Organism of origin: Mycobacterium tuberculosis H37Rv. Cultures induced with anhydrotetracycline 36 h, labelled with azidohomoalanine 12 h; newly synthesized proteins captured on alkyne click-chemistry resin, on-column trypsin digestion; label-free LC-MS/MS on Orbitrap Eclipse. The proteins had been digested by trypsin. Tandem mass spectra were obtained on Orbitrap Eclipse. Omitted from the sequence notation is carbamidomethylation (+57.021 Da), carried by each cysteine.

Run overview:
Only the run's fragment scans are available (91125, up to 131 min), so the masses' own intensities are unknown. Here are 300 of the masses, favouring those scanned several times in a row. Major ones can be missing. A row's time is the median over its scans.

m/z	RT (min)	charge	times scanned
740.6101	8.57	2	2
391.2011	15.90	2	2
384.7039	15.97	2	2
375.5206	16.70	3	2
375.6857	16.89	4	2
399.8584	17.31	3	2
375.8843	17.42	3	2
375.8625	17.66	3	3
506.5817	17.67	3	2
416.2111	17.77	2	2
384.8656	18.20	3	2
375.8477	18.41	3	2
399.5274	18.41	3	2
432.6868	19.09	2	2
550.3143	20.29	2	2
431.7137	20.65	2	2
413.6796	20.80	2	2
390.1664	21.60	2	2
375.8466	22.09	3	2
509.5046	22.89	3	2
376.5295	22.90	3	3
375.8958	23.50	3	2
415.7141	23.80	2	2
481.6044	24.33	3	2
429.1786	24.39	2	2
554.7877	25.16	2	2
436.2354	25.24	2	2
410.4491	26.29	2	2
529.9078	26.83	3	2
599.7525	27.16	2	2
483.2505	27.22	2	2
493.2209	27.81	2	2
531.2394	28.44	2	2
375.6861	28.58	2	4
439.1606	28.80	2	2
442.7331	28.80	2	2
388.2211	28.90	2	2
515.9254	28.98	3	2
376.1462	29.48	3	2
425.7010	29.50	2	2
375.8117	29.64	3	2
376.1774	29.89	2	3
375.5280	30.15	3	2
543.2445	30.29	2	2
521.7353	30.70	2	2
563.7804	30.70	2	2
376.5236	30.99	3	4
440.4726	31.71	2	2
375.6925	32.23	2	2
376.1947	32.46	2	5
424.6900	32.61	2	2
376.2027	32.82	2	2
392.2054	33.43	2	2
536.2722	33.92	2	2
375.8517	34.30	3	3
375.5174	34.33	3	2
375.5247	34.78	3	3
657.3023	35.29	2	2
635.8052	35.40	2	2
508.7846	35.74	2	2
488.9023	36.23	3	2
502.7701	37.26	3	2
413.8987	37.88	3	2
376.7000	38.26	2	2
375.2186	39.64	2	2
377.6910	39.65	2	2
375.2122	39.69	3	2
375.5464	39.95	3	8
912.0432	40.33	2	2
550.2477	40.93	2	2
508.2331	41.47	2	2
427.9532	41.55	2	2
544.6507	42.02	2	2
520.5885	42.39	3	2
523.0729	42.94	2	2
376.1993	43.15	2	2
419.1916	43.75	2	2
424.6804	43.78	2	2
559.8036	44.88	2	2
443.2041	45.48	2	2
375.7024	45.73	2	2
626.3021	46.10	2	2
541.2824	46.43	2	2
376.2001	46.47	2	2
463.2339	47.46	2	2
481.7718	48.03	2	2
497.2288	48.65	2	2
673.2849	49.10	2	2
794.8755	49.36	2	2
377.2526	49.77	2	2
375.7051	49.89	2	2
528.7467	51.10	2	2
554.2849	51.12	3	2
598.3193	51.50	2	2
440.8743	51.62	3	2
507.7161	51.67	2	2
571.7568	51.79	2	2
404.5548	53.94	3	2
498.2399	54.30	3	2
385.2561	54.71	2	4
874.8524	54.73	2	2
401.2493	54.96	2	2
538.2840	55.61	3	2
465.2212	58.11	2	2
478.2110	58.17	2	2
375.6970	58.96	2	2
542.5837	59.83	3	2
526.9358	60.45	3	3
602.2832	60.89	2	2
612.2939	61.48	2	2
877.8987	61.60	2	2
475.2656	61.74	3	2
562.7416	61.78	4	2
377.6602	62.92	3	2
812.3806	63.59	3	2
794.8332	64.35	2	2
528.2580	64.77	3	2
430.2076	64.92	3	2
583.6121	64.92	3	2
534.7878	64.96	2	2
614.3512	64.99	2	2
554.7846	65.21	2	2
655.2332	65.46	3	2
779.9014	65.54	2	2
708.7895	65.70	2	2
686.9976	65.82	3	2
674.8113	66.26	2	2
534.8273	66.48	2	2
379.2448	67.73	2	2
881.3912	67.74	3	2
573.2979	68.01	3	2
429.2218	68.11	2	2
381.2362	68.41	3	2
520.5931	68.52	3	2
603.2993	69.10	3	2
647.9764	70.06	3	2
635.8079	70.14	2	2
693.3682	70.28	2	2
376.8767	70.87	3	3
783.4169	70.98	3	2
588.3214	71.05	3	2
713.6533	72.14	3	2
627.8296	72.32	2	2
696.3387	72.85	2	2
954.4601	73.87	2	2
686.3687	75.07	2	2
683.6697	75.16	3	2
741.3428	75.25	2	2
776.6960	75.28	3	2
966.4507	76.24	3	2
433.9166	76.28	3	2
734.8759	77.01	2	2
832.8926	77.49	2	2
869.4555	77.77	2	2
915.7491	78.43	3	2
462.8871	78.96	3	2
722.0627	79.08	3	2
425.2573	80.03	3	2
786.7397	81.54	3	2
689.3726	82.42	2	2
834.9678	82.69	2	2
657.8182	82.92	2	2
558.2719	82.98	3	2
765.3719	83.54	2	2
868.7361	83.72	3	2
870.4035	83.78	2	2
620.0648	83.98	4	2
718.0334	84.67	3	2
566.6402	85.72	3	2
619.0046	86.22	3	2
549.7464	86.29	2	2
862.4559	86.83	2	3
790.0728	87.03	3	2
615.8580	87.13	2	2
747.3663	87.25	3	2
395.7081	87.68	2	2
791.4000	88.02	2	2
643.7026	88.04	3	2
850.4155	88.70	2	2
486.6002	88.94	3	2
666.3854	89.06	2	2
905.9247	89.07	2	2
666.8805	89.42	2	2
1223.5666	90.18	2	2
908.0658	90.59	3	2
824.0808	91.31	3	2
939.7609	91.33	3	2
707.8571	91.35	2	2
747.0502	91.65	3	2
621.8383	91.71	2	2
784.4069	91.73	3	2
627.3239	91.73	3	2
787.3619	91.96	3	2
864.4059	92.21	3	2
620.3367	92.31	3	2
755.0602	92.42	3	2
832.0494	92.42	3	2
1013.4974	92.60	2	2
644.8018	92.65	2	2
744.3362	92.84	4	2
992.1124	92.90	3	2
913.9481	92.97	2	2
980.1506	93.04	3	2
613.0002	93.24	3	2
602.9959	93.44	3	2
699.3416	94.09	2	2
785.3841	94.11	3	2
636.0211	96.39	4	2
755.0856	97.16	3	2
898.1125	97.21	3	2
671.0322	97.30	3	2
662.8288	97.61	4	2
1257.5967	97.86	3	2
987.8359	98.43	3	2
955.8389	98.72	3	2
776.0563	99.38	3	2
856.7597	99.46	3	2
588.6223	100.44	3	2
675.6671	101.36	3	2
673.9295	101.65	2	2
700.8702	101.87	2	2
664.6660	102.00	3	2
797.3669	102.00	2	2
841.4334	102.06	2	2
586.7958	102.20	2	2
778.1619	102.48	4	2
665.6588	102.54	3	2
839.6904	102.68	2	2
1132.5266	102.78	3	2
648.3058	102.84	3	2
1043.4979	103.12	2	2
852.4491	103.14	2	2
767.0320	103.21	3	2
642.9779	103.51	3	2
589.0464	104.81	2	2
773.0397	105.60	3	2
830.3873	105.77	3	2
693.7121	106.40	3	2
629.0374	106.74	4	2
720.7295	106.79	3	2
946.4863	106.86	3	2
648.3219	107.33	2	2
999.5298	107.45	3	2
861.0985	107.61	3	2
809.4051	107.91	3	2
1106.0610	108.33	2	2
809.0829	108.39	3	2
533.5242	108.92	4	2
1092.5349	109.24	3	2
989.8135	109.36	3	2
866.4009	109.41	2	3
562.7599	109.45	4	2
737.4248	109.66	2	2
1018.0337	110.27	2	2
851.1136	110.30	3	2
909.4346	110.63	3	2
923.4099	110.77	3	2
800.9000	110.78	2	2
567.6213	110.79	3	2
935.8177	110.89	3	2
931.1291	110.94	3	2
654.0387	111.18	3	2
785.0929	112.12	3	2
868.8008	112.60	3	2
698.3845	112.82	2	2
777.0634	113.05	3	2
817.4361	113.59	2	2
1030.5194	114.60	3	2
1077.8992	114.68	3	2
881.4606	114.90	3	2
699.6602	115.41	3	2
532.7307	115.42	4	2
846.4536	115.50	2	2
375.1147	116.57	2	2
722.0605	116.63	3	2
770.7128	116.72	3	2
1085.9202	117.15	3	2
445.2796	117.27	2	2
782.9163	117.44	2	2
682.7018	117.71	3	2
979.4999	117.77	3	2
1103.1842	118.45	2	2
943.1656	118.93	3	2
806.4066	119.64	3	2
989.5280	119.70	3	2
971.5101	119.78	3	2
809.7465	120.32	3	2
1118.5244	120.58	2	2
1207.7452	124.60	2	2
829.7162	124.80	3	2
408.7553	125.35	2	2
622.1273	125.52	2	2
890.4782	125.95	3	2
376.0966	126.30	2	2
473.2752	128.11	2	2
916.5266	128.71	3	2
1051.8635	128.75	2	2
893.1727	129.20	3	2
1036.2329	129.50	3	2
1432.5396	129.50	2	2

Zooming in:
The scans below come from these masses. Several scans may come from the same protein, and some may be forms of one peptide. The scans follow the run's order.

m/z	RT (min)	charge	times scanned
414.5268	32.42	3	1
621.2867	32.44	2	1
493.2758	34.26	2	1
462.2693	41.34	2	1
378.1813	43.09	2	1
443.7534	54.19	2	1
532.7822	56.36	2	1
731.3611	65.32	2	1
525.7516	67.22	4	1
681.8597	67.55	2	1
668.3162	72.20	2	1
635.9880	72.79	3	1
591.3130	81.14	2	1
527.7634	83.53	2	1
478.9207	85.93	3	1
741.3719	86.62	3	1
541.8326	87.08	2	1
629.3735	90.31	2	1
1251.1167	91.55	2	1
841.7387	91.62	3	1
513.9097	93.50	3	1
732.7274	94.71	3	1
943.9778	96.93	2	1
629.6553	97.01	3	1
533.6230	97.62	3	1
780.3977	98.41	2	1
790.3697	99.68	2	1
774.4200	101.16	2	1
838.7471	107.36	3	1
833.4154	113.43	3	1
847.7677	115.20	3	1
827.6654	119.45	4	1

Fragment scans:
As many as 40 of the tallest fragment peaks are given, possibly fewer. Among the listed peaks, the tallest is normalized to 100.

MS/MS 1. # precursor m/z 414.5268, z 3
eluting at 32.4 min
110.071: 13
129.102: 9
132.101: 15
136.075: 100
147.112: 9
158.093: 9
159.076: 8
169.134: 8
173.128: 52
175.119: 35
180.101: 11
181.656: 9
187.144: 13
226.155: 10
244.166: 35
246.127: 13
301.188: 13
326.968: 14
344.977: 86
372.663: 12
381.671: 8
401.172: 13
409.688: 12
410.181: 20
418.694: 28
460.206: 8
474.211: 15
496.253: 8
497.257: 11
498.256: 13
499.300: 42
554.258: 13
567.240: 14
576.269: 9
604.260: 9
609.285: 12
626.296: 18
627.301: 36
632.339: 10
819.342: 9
Candidates:
#1 SGQHGHGTGQYL (confidence 99%)
Source protein: Bacterial proteasome activator (bpa, P9WKX3)
Assignments:
110.071: imm H
132.101: y1
136.075: imm Y
372.663: b8-H2O²⁺
381.671: b8²⁺
401.172: b9-H2O²⁺
410.181: b4
460.206: int QHGH
474.211: b10²⁺
576.269: a6
604.260: b6
819.342: b9

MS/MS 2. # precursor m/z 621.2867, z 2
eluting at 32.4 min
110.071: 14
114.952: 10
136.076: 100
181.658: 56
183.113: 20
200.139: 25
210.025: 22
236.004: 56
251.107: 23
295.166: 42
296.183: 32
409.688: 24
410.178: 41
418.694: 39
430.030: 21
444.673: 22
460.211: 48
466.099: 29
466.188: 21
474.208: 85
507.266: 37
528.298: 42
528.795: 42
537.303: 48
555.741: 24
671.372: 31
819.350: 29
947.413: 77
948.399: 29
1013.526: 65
Same neutral mass as scan 1, at another charge and at about the same time. Shared peaks include scan 1's b4, b9 and b10²⁺.
Candidates:
#1 SGQHGHGTGQYL (confidence 90%)
Source protein: Bacterial proteasome activator (bpa, P9WKX3)
Assignments:
110.071: imm H
136.076: imm Y
295.166: y2
410.178: b4
474.208: b10²⁺
555.741: b11²⁺
819.350: b9
947.413: b10

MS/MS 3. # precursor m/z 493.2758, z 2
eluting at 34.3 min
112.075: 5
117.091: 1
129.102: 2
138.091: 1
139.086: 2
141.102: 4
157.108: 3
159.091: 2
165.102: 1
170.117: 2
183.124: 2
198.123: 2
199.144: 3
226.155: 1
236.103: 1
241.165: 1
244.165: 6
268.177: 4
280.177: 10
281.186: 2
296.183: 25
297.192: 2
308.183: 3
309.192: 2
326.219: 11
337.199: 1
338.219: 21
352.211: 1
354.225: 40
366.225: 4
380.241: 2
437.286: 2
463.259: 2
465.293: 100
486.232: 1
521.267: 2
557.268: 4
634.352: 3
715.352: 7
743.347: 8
Candidates:
#1 RHVFRDR (confidence 40%)
Source protein: Uncharacterized protein (CAB90_03786, A0A2I7WCF0), if the peptide is right
Assignments:
157.108: y1-H2O

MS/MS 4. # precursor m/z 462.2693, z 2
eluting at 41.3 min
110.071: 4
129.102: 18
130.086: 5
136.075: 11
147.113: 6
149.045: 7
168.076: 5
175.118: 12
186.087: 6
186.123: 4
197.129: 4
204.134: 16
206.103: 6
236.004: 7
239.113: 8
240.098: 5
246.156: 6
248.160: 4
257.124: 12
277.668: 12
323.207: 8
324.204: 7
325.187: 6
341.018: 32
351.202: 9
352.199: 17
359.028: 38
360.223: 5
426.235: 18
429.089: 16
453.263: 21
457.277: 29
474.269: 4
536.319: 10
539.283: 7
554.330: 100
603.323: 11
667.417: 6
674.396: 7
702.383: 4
Candidates:
#1 QGALPPGVGK (confidence 99%)
Source protein: Bacterial proteasome activator (bpa, P9WKX3)
Assignments:
129.102: y1-H2O
130.086: y1-NH3
147.113: y1
168.076: b2-H2O
186.087: b2
186.123: y2-H2O
204.134: y2
239.113: b3-H2O
240.098: b3-NH3
257.124: b3
277.668: y6²⁺
351.202: int PPGV
352.199: b4-H2O
360.223: y4
453.263: precursor-H2O²⁺
457.277: y5
554.330: y6
603.323: b7-H2O
667.417: y7

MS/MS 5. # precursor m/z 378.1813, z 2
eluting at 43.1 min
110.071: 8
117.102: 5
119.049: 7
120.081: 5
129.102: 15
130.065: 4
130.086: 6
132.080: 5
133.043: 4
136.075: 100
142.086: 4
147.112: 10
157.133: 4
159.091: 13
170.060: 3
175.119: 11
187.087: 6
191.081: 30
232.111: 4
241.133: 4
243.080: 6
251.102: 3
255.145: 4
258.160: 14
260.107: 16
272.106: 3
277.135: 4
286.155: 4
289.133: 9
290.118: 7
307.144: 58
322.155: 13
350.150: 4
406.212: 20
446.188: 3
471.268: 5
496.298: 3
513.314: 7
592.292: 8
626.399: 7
Candidates: unknown

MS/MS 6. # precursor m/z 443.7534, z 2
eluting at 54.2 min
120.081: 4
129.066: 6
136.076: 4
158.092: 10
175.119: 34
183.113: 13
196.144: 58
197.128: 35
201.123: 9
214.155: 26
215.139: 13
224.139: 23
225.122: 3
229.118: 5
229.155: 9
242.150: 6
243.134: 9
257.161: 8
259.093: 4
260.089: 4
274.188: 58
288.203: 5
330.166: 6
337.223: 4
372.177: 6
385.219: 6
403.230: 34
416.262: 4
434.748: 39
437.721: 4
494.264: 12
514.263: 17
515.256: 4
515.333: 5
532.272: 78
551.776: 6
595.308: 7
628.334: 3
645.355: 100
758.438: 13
Candidates:
#1 QLLEEVR (confidence 99%)
Source protein: Bacterial proteasome activator (bpa, P9WKX3)
Assignments:
158.092: y1-NH3
175.119: y1
201.123: int EV-CO
214.155: a2
215.139: int LE-CO
224.139: b2-H2O
225.122: b2-NH3
229.118: int EV
242.150: b2
243.134: int LE
257.161: y2-NH3
259.093: int EE
274.188: y2
337.223: b3-H2O
372.177: int LEE
385.219: y3-H2O
403.230: y3
434.748: precursor-H2O²⁺
514.263: y4-H2O
532.272: y4
595.308: b5-H2O
628.334: y5-NH3
645.355: y5
758.438: y6

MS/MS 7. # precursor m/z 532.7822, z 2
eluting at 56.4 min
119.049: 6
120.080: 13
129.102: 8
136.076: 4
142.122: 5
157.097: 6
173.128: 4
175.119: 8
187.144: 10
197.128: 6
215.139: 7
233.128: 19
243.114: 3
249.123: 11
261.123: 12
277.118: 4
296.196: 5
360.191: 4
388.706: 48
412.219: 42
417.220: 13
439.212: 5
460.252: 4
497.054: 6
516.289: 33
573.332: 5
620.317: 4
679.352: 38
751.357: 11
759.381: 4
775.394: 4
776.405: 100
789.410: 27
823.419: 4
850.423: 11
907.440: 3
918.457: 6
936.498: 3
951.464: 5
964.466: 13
Candidates:
#1 LTVMAHPPAAG (confidence 99%)
Source protein: Transporter PPE51 (PPE51, P9WHY3)
Assignments:
187.144: a2
197.128: b2-H2O
215.139: b2
296.196: b3-H2O
412.219: y5
439.212: int VMAH
516.289: b5
620.317: y7
751.357: y8
850.423: y9
951.464: y10

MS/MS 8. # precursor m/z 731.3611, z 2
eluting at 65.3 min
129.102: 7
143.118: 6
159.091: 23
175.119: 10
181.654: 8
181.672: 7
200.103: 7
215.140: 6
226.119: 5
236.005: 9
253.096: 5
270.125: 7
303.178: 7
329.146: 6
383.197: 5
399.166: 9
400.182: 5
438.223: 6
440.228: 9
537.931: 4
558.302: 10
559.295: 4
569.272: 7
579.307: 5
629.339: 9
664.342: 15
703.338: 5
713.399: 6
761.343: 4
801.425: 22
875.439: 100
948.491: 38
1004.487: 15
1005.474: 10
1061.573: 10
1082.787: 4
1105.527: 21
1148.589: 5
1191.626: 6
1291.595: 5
Candidates:
#1 AVWTEPNPTYAGR (confidence 99%)
Source protein: Conserved protein (Rv0791c, I6X9T8)
Assignments:
143.118: a2
159.091: imm W
175.119: y1
303.178: y3
438.223: y8²⁺
440.228: b4-H2O
569.272: b5-H2O
664.342: y6
875.439: y8
1004.487: y9
1105.527: y10
Likely also present: AAGAEIFATAGTPQR (2+), giving b3 200.103, b5 400.182, y5 558.302, y6 629.339, y8 801.425, y9 948.491, y10 1061.573

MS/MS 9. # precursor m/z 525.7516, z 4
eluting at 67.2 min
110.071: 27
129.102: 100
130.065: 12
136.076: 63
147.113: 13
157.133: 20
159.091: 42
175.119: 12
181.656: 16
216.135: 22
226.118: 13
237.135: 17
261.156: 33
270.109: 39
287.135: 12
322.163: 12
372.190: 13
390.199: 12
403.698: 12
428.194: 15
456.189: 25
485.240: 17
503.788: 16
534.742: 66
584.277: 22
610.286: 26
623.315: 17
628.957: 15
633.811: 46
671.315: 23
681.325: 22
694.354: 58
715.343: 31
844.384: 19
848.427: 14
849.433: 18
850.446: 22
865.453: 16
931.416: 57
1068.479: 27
Candidates:
#1 SKPGDWYVVHSYAGYENK (confidence 99%)
Source protein: Transcription termination/antitermination protein NusG (nusG, P9WIU9)
Assignments:
110.071: imm H
129.102: y1-H2O
136.076: imm Y
147.113: y1
159.091: imm W
216.135: b2
237.135: int VH
261.156: y2
270.109: int PGD
372.190: y3-H2O
390.199: y3
456.189: int PGDW
485.240: b5
534.742: y9²⁺
584.277: y10²⁺
610.286: y5
628.957: y16³⁺
633.811: y11²⁺
671.315: b6
681.325: y6
715.343: y12²⁺
844.384: y7
931.416: y8
1068.479: y9

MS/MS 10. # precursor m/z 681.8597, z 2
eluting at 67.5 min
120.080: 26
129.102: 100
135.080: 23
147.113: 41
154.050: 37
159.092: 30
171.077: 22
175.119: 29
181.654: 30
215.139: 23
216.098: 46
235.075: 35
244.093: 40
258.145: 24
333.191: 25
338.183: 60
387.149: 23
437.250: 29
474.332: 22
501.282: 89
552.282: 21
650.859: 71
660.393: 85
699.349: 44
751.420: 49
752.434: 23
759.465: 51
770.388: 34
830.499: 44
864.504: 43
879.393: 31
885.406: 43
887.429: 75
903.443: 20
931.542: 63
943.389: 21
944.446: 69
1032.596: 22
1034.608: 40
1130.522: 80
Candidates:
#1 AGDSTTAVGETLLK (confidence 99%)
Source protein: Endolytic murein transglycosylase (mltG, I6XEK6)
Assignments:
129.102: y1-H2O
147.113: y1
216.098: a3
244.093: b3
474.332: y4
660.393: y6
759.465: y7
830.499: y8
931.542: y9
1032.596: y10

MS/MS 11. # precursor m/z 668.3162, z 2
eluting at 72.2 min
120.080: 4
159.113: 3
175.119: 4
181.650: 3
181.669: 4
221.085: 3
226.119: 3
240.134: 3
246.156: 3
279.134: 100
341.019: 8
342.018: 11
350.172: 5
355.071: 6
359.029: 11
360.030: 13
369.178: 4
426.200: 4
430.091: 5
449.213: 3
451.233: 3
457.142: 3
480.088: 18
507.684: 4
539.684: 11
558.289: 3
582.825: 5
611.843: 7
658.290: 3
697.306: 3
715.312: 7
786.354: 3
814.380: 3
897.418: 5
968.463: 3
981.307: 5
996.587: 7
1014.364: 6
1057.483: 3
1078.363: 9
Candidates:
#1 GPAAESMAVTAAPY (confidence 90%)
Source protein: Transporter PPE51 (PPE51, P9WHY3)
Assignments:
226.119: b3
240.134: int PAA
279.134: y2
350.172: y3
369.178: int PAAE
426.200: b5
697.306: b8-H2O
715.312: b8
814.380: b9
897.418: b10-H2O
968.463: b11-H2O

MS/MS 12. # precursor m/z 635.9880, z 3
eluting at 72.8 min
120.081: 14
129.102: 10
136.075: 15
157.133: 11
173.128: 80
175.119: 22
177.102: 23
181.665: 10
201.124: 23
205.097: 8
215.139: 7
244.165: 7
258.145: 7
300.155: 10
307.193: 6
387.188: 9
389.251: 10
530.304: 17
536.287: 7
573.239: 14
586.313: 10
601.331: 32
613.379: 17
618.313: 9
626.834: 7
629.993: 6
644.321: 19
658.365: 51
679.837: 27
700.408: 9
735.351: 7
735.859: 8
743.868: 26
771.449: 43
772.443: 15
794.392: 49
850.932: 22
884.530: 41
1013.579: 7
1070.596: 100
Candidates:
#1 GFLTQASEAAGRDPDTLR isolated at M+1 (confidence 99%)
Source protein: Conserved protein (Rv0791c, I6X9T8)
Assignments:
120.081: imm F
175.119: y1
177.102: a2
205.097: b2
389.251: y3
536.287: y10²⁺
601.331: y5
644.321: y12²⁺
679.837: y13²⁺
735.351: y14-NH3²⁺
735.859: y14-NH3²⁺ M+1
743.868: y14²⁺
794.392: y15²⁺
850.932: y16²⁺

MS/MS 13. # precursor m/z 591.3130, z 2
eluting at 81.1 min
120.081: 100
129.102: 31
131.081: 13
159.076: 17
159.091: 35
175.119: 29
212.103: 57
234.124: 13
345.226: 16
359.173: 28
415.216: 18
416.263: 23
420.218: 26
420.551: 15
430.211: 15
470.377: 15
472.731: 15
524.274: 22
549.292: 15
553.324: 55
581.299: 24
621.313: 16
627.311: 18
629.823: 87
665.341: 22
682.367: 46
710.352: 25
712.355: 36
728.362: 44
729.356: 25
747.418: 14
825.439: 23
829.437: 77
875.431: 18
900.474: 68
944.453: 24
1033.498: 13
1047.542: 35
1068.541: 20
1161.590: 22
Candidates:
#1 IGWLYTTAEK (confidence 85%)
Source protein: Transporter PPE51 (PPE51, P9WHY3)
Assignments:
129.102: y1-H2O
159.091: imm W
549.292: y5
712.355: y6
825.439: y7
1068.541: y9

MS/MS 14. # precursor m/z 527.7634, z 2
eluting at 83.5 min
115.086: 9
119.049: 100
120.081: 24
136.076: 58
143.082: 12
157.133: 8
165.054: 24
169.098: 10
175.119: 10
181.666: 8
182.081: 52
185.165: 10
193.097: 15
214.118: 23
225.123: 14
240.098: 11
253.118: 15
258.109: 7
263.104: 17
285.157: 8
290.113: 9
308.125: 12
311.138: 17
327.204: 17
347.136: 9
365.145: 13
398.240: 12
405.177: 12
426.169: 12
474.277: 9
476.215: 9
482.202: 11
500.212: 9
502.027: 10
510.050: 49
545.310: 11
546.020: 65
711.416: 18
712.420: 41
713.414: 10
Candidates:
#1 AAALAFEQAY (confidence 99%)
Source protein: Transporter PPE51 (PPE51, P9WHY3)
Assignments:
115.086: a2
120.081: imm F
136.076: imm Y
143.082: b2
182.081: y1
214.118: b3
253.118: y2
327.204: b4
398.240: b5
405.177: int FEQ
476.215: int AFEQ
545.310: b6

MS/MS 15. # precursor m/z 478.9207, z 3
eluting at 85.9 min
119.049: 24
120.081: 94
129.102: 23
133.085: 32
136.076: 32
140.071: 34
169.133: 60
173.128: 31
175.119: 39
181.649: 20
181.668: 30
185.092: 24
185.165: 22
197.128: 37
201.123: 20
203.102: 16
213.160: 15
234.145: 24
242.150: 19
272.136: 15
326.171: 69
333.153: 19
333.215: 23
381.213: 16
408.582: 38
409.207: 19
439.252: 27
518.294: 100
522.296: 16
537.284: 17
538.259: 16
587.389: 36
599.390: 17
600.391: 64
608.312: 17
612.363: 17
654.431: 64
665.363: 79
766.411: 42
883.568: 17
Candidates:
#1 ETPVELTFGQVSK (confidence 90%)
Source protein: Transcription termination/antitermination protein NusG (nusG, P9WIU9)
Assignments:
120.081: imm F
129.102: y1-H2O
203.102: a2
234.145: y2
326.171: int PVE
333.215: y3
409.207: b4-H2O
518.294: y5
665.363: y6
766.411: y7

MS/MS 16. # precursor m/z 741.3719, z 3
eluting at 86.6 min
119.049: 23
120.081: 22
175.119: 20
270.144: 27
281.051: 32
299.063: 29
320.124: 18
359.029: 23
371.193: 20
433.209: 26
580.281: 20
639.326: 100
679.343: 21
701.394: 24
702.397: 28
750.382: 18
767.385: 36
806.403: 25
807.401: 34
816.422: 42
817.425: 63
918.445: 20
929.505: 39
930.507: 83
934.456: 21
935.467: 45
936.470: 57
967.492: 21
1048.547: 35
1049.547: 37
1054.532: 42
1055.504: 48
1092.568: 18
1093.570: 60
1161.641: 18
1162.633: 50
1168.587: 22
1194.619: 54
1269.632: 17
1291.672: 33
Candidates:
#1 AFVDAAHGNTAISSIQPGFYR (confidence 90%)
Source protein: Endolytic murein transglycosylase (mltG, I6XEK6)
Assignments:
120.081: imm F
175.119: y1
433.209: b4
639.326: y5
767.385: y6
934.456: b19-NH3²⁺
967.492: y8
1054.532: y9
1055.504: b11
1168.587: b12

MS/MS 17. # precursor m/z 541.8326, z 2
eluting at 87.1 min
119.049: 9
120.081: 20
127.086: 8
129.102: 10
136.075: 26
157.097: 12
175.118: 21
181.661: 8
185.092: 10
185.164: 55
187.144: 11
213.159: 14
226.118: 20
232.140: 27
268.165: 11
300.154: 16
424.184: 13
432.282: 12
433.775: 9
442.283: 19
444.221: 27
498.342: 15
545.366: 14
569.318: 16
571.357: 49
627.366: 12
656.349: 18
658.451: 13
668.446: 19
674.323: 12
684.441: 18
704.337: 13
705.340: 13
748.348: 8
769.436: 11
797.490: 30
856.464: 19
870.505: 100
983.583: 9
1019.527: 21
Candidates:
#1 VLGELPLSVR (confidence 98%)
Source protein: S-adenosyl-L-methionine-dependent methyltransferase (Rv2751, I6YEA3)
Assignments:
175.118: y1
185.164: a2
213.159: b2
300.154: int LGE
571.357: y5
684.441: y6
870.505: y8
983.583: y9

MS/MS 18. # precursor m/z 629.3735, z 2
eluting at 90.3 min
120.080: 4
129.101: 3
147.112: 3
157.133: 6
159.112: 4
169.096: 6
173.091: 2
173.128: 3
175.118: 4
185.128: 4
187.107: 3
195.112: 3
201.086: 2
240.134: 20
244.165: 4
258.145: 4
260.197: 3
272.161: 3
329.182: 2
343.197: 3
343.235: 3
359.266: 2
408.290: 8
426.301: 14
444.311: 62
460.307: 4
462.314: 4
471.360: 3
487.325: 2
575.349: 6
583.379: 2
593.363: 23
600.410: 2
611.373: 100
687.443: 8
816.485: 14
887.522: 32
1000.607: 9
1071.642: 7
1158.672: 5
Candidates:
#1 VSALAESLQVIK (confidence 99%)
Source protein: Conserved protein (Rv0791c, I6X9T8)
Assignments:
129.101: y1-H2O
147.112: y1
159.112: a2
169.096: b2-H2O
187.107: b2
240.134: b3-H2O
258.145: b3
260.197: y2
272.161: int SAL
329.182: int SLQ
343.197: int SALA
359.266: y3
487.325: y4
583.379: y5-NH3
600.410: y5
687.443: y6
816.485: y7
887.522: y8
1000.607: y9
1071.642: y10
1158.672: y11

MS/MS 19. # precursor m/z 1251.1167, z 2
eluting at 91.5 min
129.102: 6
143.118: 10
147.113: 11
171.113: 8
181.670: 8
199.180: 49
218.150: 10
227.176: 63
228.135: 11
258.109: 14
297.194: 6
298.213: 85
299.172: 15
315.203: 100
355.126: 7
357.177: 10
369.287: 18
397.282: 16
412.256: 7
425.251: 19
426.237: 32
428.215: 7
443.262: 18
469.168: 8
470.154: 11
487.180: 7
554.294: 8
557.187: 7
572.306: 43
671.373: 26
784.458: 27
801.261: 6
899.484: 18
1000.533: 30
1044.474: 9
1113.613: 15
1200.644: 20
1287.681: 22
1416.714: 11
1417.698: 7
Candidates:
#1 LIAVQENDSDESSLTDLVEQPAK (confidence 99%)
Source protein: Bacterial proteasome activator (bpa, P9WKX3)
Assignments:
129.102: y1-H2O
143.118: int AV-CO
147.113: y1
171.113: int AV
199.180: a2
218.150: y2
227.176: b2
228.135: int VQ
258.109: int QE
297.194: y3-H2O
298.213: b3
299.172: int AVQ
315.203: y3
357.177: int VQE
369.287: a4
397.282: b4
412.256: int IAVQ
425.251: y4-H2O
426.237: y4-NH3
428.215: int AVQE
443.262: y4
487.180: int QEND
554.294: y5-H2O
572.306: y5
671.373: y6
784.458: y7
899.484: y8
1000.533: y9
1044.474: y19-NH3²⁺
1113.613: y10
1200.644: y11
1287.681: y12
1416.714: y13

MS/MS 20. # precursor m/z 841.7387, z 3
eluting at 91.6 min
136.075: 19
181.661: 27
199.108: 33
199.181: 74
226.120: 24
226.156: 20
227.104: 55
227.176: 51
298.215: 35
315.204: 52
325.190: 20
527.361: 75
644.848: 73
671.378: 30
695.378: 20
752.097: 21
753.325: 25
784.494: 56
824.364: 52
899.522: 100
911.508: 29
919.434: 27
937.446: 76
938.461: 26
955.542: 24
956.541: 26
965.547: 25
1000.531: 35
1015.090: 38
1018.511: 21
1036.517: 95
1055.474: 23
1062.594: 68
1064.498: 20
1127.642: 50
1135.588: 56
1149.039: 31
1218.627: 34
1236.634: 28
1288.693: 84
Candidates:
#1 LIAVQENDSDESSLTDLVEQPAK with a sodium ion in place of a proton (+21.982 Da); the site is not settled (confidence 40%)
Source protein: Bacterial proteasome activator (bpa, P9WKX3), if the peptide is right
Assignments:
199.181: a2
227.176: b2
298.215: b3
315.204: y3
671.378: y6
1000.531: y9
1055.474: y19-NH3²⁺
1149.039: y21²⁺

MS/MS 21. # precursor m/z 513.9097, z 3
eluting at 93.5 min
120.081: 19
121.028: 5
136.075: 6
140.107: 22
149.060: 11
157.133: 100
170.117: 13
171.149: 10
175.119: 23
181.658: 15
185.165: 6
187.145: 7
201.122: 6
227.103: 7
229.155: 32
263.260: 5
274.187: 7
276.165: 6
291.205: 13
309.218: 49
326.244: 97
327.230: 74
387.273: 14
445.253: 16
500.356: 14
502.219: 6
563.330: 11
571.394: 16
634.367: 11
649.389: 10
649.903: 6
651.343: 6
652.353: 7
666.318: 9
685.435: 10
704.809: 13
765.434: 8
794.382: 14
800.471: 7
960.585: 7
Candidates: unknown

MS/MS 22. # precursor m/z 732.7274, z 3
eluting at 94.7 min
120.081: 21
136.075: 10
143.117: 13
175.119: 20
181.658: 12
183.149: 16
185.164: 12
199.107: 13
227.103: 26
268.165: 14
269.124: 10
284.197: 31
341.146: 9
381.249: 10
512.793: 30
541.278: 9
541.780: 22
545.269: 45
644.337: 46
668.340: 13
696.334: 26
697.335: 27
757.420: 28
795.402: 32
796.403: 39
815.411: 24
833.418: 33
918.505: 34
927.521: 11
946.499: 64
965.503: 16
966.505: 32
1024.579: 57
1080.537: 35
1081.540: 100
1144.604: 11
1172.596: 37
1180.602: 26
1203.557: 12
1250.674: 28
Candidates:
#1 IREEFASIPEPGLIVGTPDR (confidence 90%)
Source protein: Conserved protein (Rv0791c, I6X9T8)
Assignments:
120.081: imm F
175.119: y1
199.107: int TP
227.103: int PE
268.165: int PGL
284.197: int GLI
381.249: int PGLI
512.793: y10²⁺
545.269: y5
644.337: y6
757.420: y7
815.411: b7-H2O
833.418: b7
918.505: a8
927.521: y9
946.499: b8
1024.579: y10
1144.604: a10
1172.596: b10
1250.674: y12

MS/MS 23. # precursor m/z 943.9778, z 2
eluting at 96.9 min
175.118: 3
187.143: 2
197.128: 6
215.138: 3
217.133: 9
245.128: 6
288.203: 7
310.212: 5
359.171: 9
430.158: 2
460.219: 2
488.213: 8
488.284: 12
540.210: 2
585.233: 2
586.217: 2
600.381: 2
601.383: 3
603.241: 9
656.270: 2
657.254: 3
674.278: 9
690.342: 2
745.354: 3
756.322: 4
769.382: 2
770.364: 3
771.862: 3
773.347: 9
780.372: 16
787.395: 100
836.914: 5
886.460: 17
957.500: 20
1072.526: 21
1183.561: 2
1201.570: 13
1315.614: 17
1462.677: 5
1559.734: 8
Candidates:
#1 LTLPFNEDAVPSDAELR (confidence 99%)
Source protein: Bacterial proteasome activator (bpa, P9WKX3)
Assignments:
175.118: y1
187.143: a2
197.128: b2-H2O
215.138: b2
217.133: int PF-CO
245.128: int PF
288.203: y2
310.212: b3-H2O
359.171: int PFN
430.158: int NEDA
488.213: int PFNE
488.284: y4
603.241: int PFNED
674.278: int PFNEDA
690.342: y6
769.382: y7-H2O
770.364: y7-NH3
771.862: y14-NH3²⁺
780.372: y14²⁺
787.395: y7
836.914: y15²⁺
886.460: y8
957.500: y9
1072.526: y10
1183.561: y11-H2O
1201.570: y11
1315.614: y12
1462.677: y13
1559.734: y14

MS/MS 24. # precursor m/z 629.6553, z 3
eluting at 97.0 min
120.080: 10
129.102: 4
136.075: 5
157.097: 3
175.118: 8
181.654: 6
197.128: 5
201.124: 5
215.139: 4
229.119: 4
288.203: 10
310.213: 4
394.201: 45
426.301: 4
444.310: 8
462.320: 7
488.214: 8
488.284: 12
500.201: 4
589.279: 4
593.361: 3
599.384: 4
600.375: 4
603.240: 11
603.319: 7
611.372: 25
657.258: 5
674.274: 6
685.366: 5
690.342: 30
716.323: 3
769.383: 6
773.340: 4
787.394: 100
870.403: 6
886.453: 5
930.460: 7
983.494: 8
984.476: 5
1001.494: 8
The same neutral mass as scan 23, in a different charge state and at about the same time. The peaks in common include that scan's b2, y1, y2, y4, y6 and y7.
Candidates:
#1 LTLPFNEDAVPSDAELR (confidence 99%)
Source protein: Bacterial proteasome activator (bpa, P9WKX3)
Assignments:
120.080: imm F
175.118: y1
197.128: b2-H2O
215.139: b2
288.203: y2
310.213: b3-H2O
394.201: y7²⁺
488.214: int PFNE
488.284: y4
500.201: int PSDAE
603.240: int PFNED
674.274: int PFNEDA
690.342: y6
769.383: y7-H2O
787.394: y7
930.460: b8
984.476: b9-NH3
1001.494: b9

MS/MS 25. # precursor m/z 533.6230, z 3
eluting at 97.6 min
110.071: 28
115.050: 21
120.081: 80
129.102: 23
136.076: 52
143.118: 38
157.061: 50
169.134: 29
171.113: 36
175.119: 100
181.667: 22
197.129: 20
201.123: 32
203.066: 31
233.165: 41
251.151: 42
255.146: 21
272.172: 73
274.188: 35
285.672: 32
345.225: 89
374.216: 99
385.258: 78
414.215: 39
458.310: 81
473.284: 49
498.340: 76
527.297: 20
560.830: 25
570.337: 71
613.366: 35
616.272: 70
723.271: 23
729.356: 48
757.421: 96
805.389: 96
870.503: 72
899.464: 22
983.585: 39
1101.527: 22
Candidates:
#1 SDYLHIIGSDIIPR (confidence 99%)
Source protein: Conserved protein (Rv0791c, I6X9T8)
Assignments:
110.071: imm H
136.076: imm Y
143.118: int IG-CO
171.113: int IG
175.119: y1
203.066: b2
251.151: int LH
255.146: y2-NH3
272.172: y2
385.258: y3
414.215: int YLH
498.340: y4
527.297: int YLHI
560.830: y10²⁺
613.366: y5
616.272: b5
729.356: b6
757.421: y7
870.503: y8
899.464: b8
983.585: y9
1101.527: b10

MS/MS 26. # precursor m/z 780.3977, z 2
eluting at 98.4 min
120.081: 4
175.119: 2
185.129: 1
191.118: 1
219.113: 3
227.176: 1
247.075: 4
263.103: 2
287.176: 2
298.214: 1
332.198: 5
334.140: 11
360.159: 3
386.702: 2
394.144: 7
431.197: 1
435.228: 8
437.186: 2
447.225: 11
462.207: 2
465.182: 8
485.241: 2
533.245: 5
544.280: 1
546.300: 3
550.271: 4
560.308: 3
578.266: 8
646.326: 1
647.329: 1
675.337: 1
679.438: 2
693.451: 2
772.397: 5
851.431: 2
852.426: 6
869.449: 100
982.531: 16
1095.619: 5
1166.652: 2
Candidates:
#1 MDFALLPPEVNSAR (confidence 99%)
Source protein: Transporter PPE51 (PPE51, P9WHY3)
Assignments:
120.081: imm F
175.119: y1
185.129: int AL
191.118: int FA-CO
219.113: int FA
227.176: int LL
247.075: b2
263.103: int DF
298.214: int ALL
332.198: int FAL
334.140: int DFA
386.702: y7²⁺
394.144: b3
435.228: y8²⁺
437.186: a4
447.225: int DFAL
465.182: b4
546.300: y5
550.271: a5
578.266: b5
675.337: y6
772.397: y7
851.431: y8-H2O
852.426: y8-NH3
869.449: y8
982.531: y9
1095.619: y10
1166.652: y11

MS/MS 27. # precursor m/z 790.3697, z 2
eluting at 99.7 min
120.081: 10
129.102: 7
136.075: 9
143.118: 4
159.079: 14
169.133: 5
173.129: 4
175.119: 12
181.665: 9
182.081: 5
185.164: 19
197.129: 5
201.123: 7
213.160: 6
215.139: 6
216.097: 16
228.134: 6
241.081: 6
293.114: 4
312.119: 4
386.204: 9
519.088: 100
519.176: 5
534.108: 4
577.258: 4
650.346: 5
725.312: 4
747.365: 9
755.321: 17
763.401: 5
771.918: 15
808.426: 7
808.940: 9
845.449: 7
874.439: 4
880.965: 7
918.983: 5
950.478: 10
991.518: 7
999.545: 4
Candidates: no peptide assigned

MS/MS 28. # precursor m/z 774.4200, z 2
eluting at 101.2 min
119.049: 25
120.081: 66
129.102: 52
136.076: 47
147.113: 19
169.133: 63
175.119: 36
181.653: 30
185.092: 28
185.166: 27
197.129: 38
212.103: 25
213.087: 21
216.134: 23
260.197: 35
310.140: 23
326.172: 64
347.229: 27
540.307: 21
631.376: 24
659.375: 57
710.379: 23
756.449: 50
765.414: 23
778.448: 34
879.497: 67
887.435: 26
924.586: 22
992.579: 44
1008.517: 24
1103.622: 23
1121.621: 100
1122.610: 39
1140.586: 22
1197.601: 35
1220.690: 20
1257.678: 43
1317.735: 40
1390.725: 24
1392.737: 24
Relative to scan 15, the neutral mass is about 113.09 Da heavier. Shifted by that mass: scan 15's y2 to 347.229 (y3 here), y5 to 631.376 (y6 here), y6 to 778.448 (y7 here), y7 to 879.497 (y8 here).
Candidates:
#1 ETPVELTFGQVSKI (confidence 99%)
Source protein: Transcription termination/antitermination protein NusG (nusG, P9WIU9)
Assignments:
120.081: imm F
169.133: int PV-CO
197.129: int PV
213.087: b2-H2O
216.134: int SK
260.197: y2
310.140: b3-H2O
326.172: int PVE
347.229: y3
540.307: int PVELT
631.376: y6
659.375: y12²⁺
765.414: precursor-H2O²⁺
778.448: y7
879.497: y8
992.579: y9
1121.621: y10
1220.690: y11
1317.735: y12

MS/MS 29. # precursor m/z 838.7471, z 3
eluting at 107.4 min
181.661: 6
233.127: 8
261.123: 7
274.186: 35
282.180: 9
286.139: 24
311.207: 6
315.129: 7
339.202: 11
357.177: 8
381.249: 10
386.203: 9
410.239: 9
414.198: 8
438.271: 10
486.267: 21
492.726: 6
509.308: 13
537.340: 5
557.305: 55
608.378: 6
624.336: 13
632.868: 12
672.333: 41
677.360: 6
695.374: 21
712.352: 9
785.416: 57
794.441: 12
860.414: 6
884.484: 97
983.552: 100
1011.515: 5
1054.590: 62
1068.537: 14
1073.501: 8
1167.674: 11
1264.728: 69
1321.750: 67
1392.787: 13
Candidates:
#1 GPAAESM[Oxidation]AVTAAPYIGWLYTTAEK (confidence 60%)
Source protein: Transporter PPE51 (PPE51, P9WHY3), if the peptide is right
Assignments:
712.352: y6
1011.515: y8
1068.537: y9
1073.501: b12
Likely also present: ADVAGPLAVVLDAPDVR (2+), giving y2 274.186, b3 286.139, b4 357.177, b5 414.198, y4 486.267, y5 557.305, b7 624.336, y6 672.333, b8 695.374, y7 785.416, b9 794.441, y8 884.484, y9 983.552, y10 1054.590, y11 1167.674, y12 1264.728, y13 1321.750, y14 1392.787

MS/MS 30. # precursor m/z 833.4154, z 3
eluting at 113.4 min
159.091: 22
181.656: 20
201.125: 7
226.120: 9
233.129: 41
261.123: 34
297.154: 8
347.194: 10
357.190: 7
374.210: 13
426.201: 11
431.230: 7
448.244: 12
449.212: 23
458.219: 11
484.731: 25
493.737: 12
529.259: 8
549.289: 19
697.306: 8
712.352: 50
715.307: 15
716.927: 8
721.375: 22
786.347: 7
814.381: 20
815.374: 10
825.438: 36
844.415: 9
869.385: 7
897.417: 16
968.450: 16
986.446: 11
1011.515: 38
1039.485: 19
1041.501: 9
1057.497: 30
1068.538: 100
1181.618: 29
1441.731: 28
Against scan 11, this peptide measures about 1162.61 Da heavier. Shared peaks include scan 11's b3, b5, b8 and b9. Shifted by that mass: that scan's y2 to 1441.731 (y12 here).
Candidates:
#1 GPAAESMAVTAAPYIGWLYTTAEK (confidence 99%)
Source protein: Transporter PPE51 (PPE51, P9WHY3)
Assignments:
159.091: imm W
201.125: int VT
226.120: b3
233.129: int PY-CO
261.123: int PY
297.154: b4
347.194: y3
357.190: int IGW
374.210: int PYI
426.201: b5
431.230: int PYIG
448.244: y4
549.289: y5
697.306: b8-H2O
712.352: y6
715.307: b8
721.375: y12²⁺
814.381: b9
825.438: y7
897.417: b10-H2O
968.450: b11-H2O
986.446: b11
1011.515: y8
1039.485: b12-H2O
1057.497: b12
1068.538: y9
1181.618: y10
1441.731: y12

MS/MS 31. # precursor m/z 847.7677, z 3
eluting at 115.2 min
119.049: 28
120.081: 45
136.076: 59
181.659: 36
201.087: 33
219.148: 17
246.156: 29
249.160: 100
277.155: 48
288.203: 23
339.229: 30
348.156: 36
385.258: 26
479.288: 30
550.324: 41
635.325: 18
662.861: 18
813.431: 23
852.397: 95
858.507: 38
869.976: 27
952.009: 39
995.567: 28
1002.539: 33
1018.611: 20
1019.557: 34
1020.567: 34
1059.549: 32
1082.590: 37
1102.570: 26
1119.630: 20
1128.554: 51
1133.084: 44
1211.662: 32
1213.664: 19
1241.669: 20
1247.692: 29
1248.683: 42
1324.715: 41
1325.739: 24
Candidates:
#1 LYFDTYLDSVIESHGTVLAEIR (confidence 90%)
Source protein: UPF0336 protein Rv0504c (Rv0504c, P9WFK3)
Assignments:
120.081: imm F
136.076: imm Y
201.087: int AE
249.160: a2
277.155: b2
288.203: y2
662.861: y12²⁺
813.431: y15²⁺
858.507: y8
869.976: y16²⁺
995.567: y9
1059.549: y19²⁺
1082.590: y10
1133.084: y20²⁺
1324.715: y12

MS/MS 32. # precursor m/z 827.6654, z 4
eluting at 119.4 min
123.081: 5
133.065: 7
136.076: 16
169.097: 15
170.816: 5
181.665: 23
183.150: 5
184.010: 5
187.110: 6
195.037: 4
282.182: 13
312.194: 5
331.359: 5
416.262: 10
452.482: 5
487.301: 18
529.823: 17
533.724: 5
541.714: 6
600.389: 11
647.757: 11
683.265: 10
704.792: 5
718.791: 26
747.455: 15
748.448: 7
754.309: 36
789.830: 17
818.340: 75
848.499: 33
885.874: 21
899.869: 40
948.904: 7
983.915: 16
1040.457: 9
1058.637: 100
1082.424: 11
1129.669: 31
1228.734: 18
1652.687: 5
Candidates:
#1 DDHPTHYSEPDAAAAGYPALVAPLTFLAIAGR (confidence 99%)
Source protein: UPF0336 protein Rv0504c (Rv0504c, P9WFK3)
Assignments:
136.076: imm Y
169.097: int PA
282.182: int PAL
312.194: int PLT
416.262: y4
487.301: y5
529.823: y10²⁺
541.714: b9²⁺
600.389: y6
647.757: b11²⁺
683.265: b12²⁺
718.791: b13²⁺
747.455: y7
754.309: b14²⁺
789.830: b15²⁺
818.340: b16²⁺
848.499: y8
899.869: b17²⁺
983.915: b19²⁺
1040.457: b20²⁺
1058.637: y10
1082.424: b9
1129.669: y11
1228.734: y12

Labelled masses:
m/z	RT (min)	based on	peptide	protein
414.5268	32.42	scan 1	SGQHGHGTGQYL	bpa
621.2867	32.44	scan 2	SGQHGHGTGQYL	bpa
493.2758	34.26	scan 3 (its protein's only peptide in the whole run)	RHVFRDR (only a guess)	Uncharacterized protein (A0A2I7WCF0), if the peptide is right (rests on one peptide)
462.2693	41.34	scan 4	QGALPPGVGK	bpa
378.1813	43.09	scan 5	unknown	-
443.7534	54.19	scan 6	QLLEEVR	bpa
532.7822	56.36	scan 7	LTVMAHPPAAG	PPE51
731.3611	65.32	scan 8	AVWTEPNPTYAGR	Conserved protein (I6X9T8)
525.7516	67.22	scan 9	SKPGDWYVVHSYAGYENK	nusG
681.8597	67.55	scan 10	AGDSTTAVGETLLK	mltG
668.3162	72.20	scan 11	GPAAESMAVTAAPY	PPE51
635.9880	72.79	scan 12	GFLTQASEAAGRDPDTLR isolated at M+1	Conserved protein (I6X9T8)
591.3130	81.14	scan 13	IGWLYTTAEK	PPE51
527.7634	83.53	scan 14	AAALAFEQAY	PPE51
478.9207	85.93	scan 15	ETPVELTFGQVSK	nusG
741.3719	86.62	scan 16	AFVDAAHGNTAISSIQPGFYR	mltG
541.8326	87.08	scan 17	VLGELPLSVR	S-adenosyl-L-methionine-dependent methyltransferase (I6YEA3)
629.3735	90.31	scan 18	VSALAESLQVIK	Conserved protein (I6X9T8)
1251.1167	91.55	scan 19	LIAVQENDSDESSLTDLVEQPAK	bpa
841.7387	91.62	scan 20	LIAVQENDSDESSLTDLVEQPAK, carrying a sodium ion in place of a proton (+21.982 Da) at an undetermined site (only a guess)	bpa, if the peptide is right
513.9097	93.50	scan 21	unknown	-
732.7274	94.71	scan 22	IREEFASIPEPGLIVGTPDR	Conserved protein (I6X9T8)
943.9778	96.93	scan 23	LTLPFNEDAVPSDAELR	bpa
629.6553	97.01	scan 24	LTLPFNEDAVPSDAELR	bpa
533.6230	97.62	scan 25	SDYLHIIGSDIIPR	Conserved protein (I6X9T8)
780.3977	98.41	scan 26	MDFALLPPEVNSAR	PPE51
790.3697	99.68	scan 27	unknown	-
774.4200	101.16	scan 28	ETPVELTFGQVSKI	nusG
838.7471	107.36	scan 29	GPAAESM[Oxidation]AVTAAPYIGWLYTTAEK (uncertain)	PPE51, if the peptide is right
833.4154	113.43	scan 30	GPAAESMAVTAAPYIGWLYTTAEK	PPE51
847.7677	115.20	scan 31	LYFDTYLDSVIESHGTVLAEIR	Rv0504c
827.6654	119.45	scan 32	DDHPTHYSEPDAAAAGYPALVAPLTFLAIAGR	Rv0504c

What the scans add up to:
- Scans 1, 2, 4, 6, 19, 23 and 24: 5 peptides of Bacterial proteasome activator (bpa, P9WKX3). These scans cover residues 24-46, 56-62, 100-116 and 153-174 of its 174 residues. Scan 20 may belong here too.
- Scans 7, 11, 13, 14, 26 and 30: 6 peptides of Transporter PPE51 (PPE51, P9WHY3). These scans cover residues 1-14, 59-82, 92-101 and 370-380 of its 380 residues. Scan 29 may belong here too.
- Scans 8, 12, 18, 22 and 25: 5 peptides of Conserved protein (Rv0791c, I6X9T8). These scans cover residues 165-189, 245-262, 281-300 and 326-339 of its 347 residues.
- Scans 9, 15 and 28: 3 peptides of Transcription termination/antitermination protein NusG (nusG, P9WIU9). These scans cover residues 44-61 and 225-238 of its 238 residues.
- Scans 10 and 16: 2 peptides of Endolytic murein transglycosylase (mltG, I6XEK6). These scans cover residues 90-103 and 112-132 of its 417 residues.
- Scans 31 and 32: 2 peptides of UPF0336 protein Rv0504c (Rv0504c, P9WFK3). These scans cover residues 37-68 and 106-127 of its 166 residues.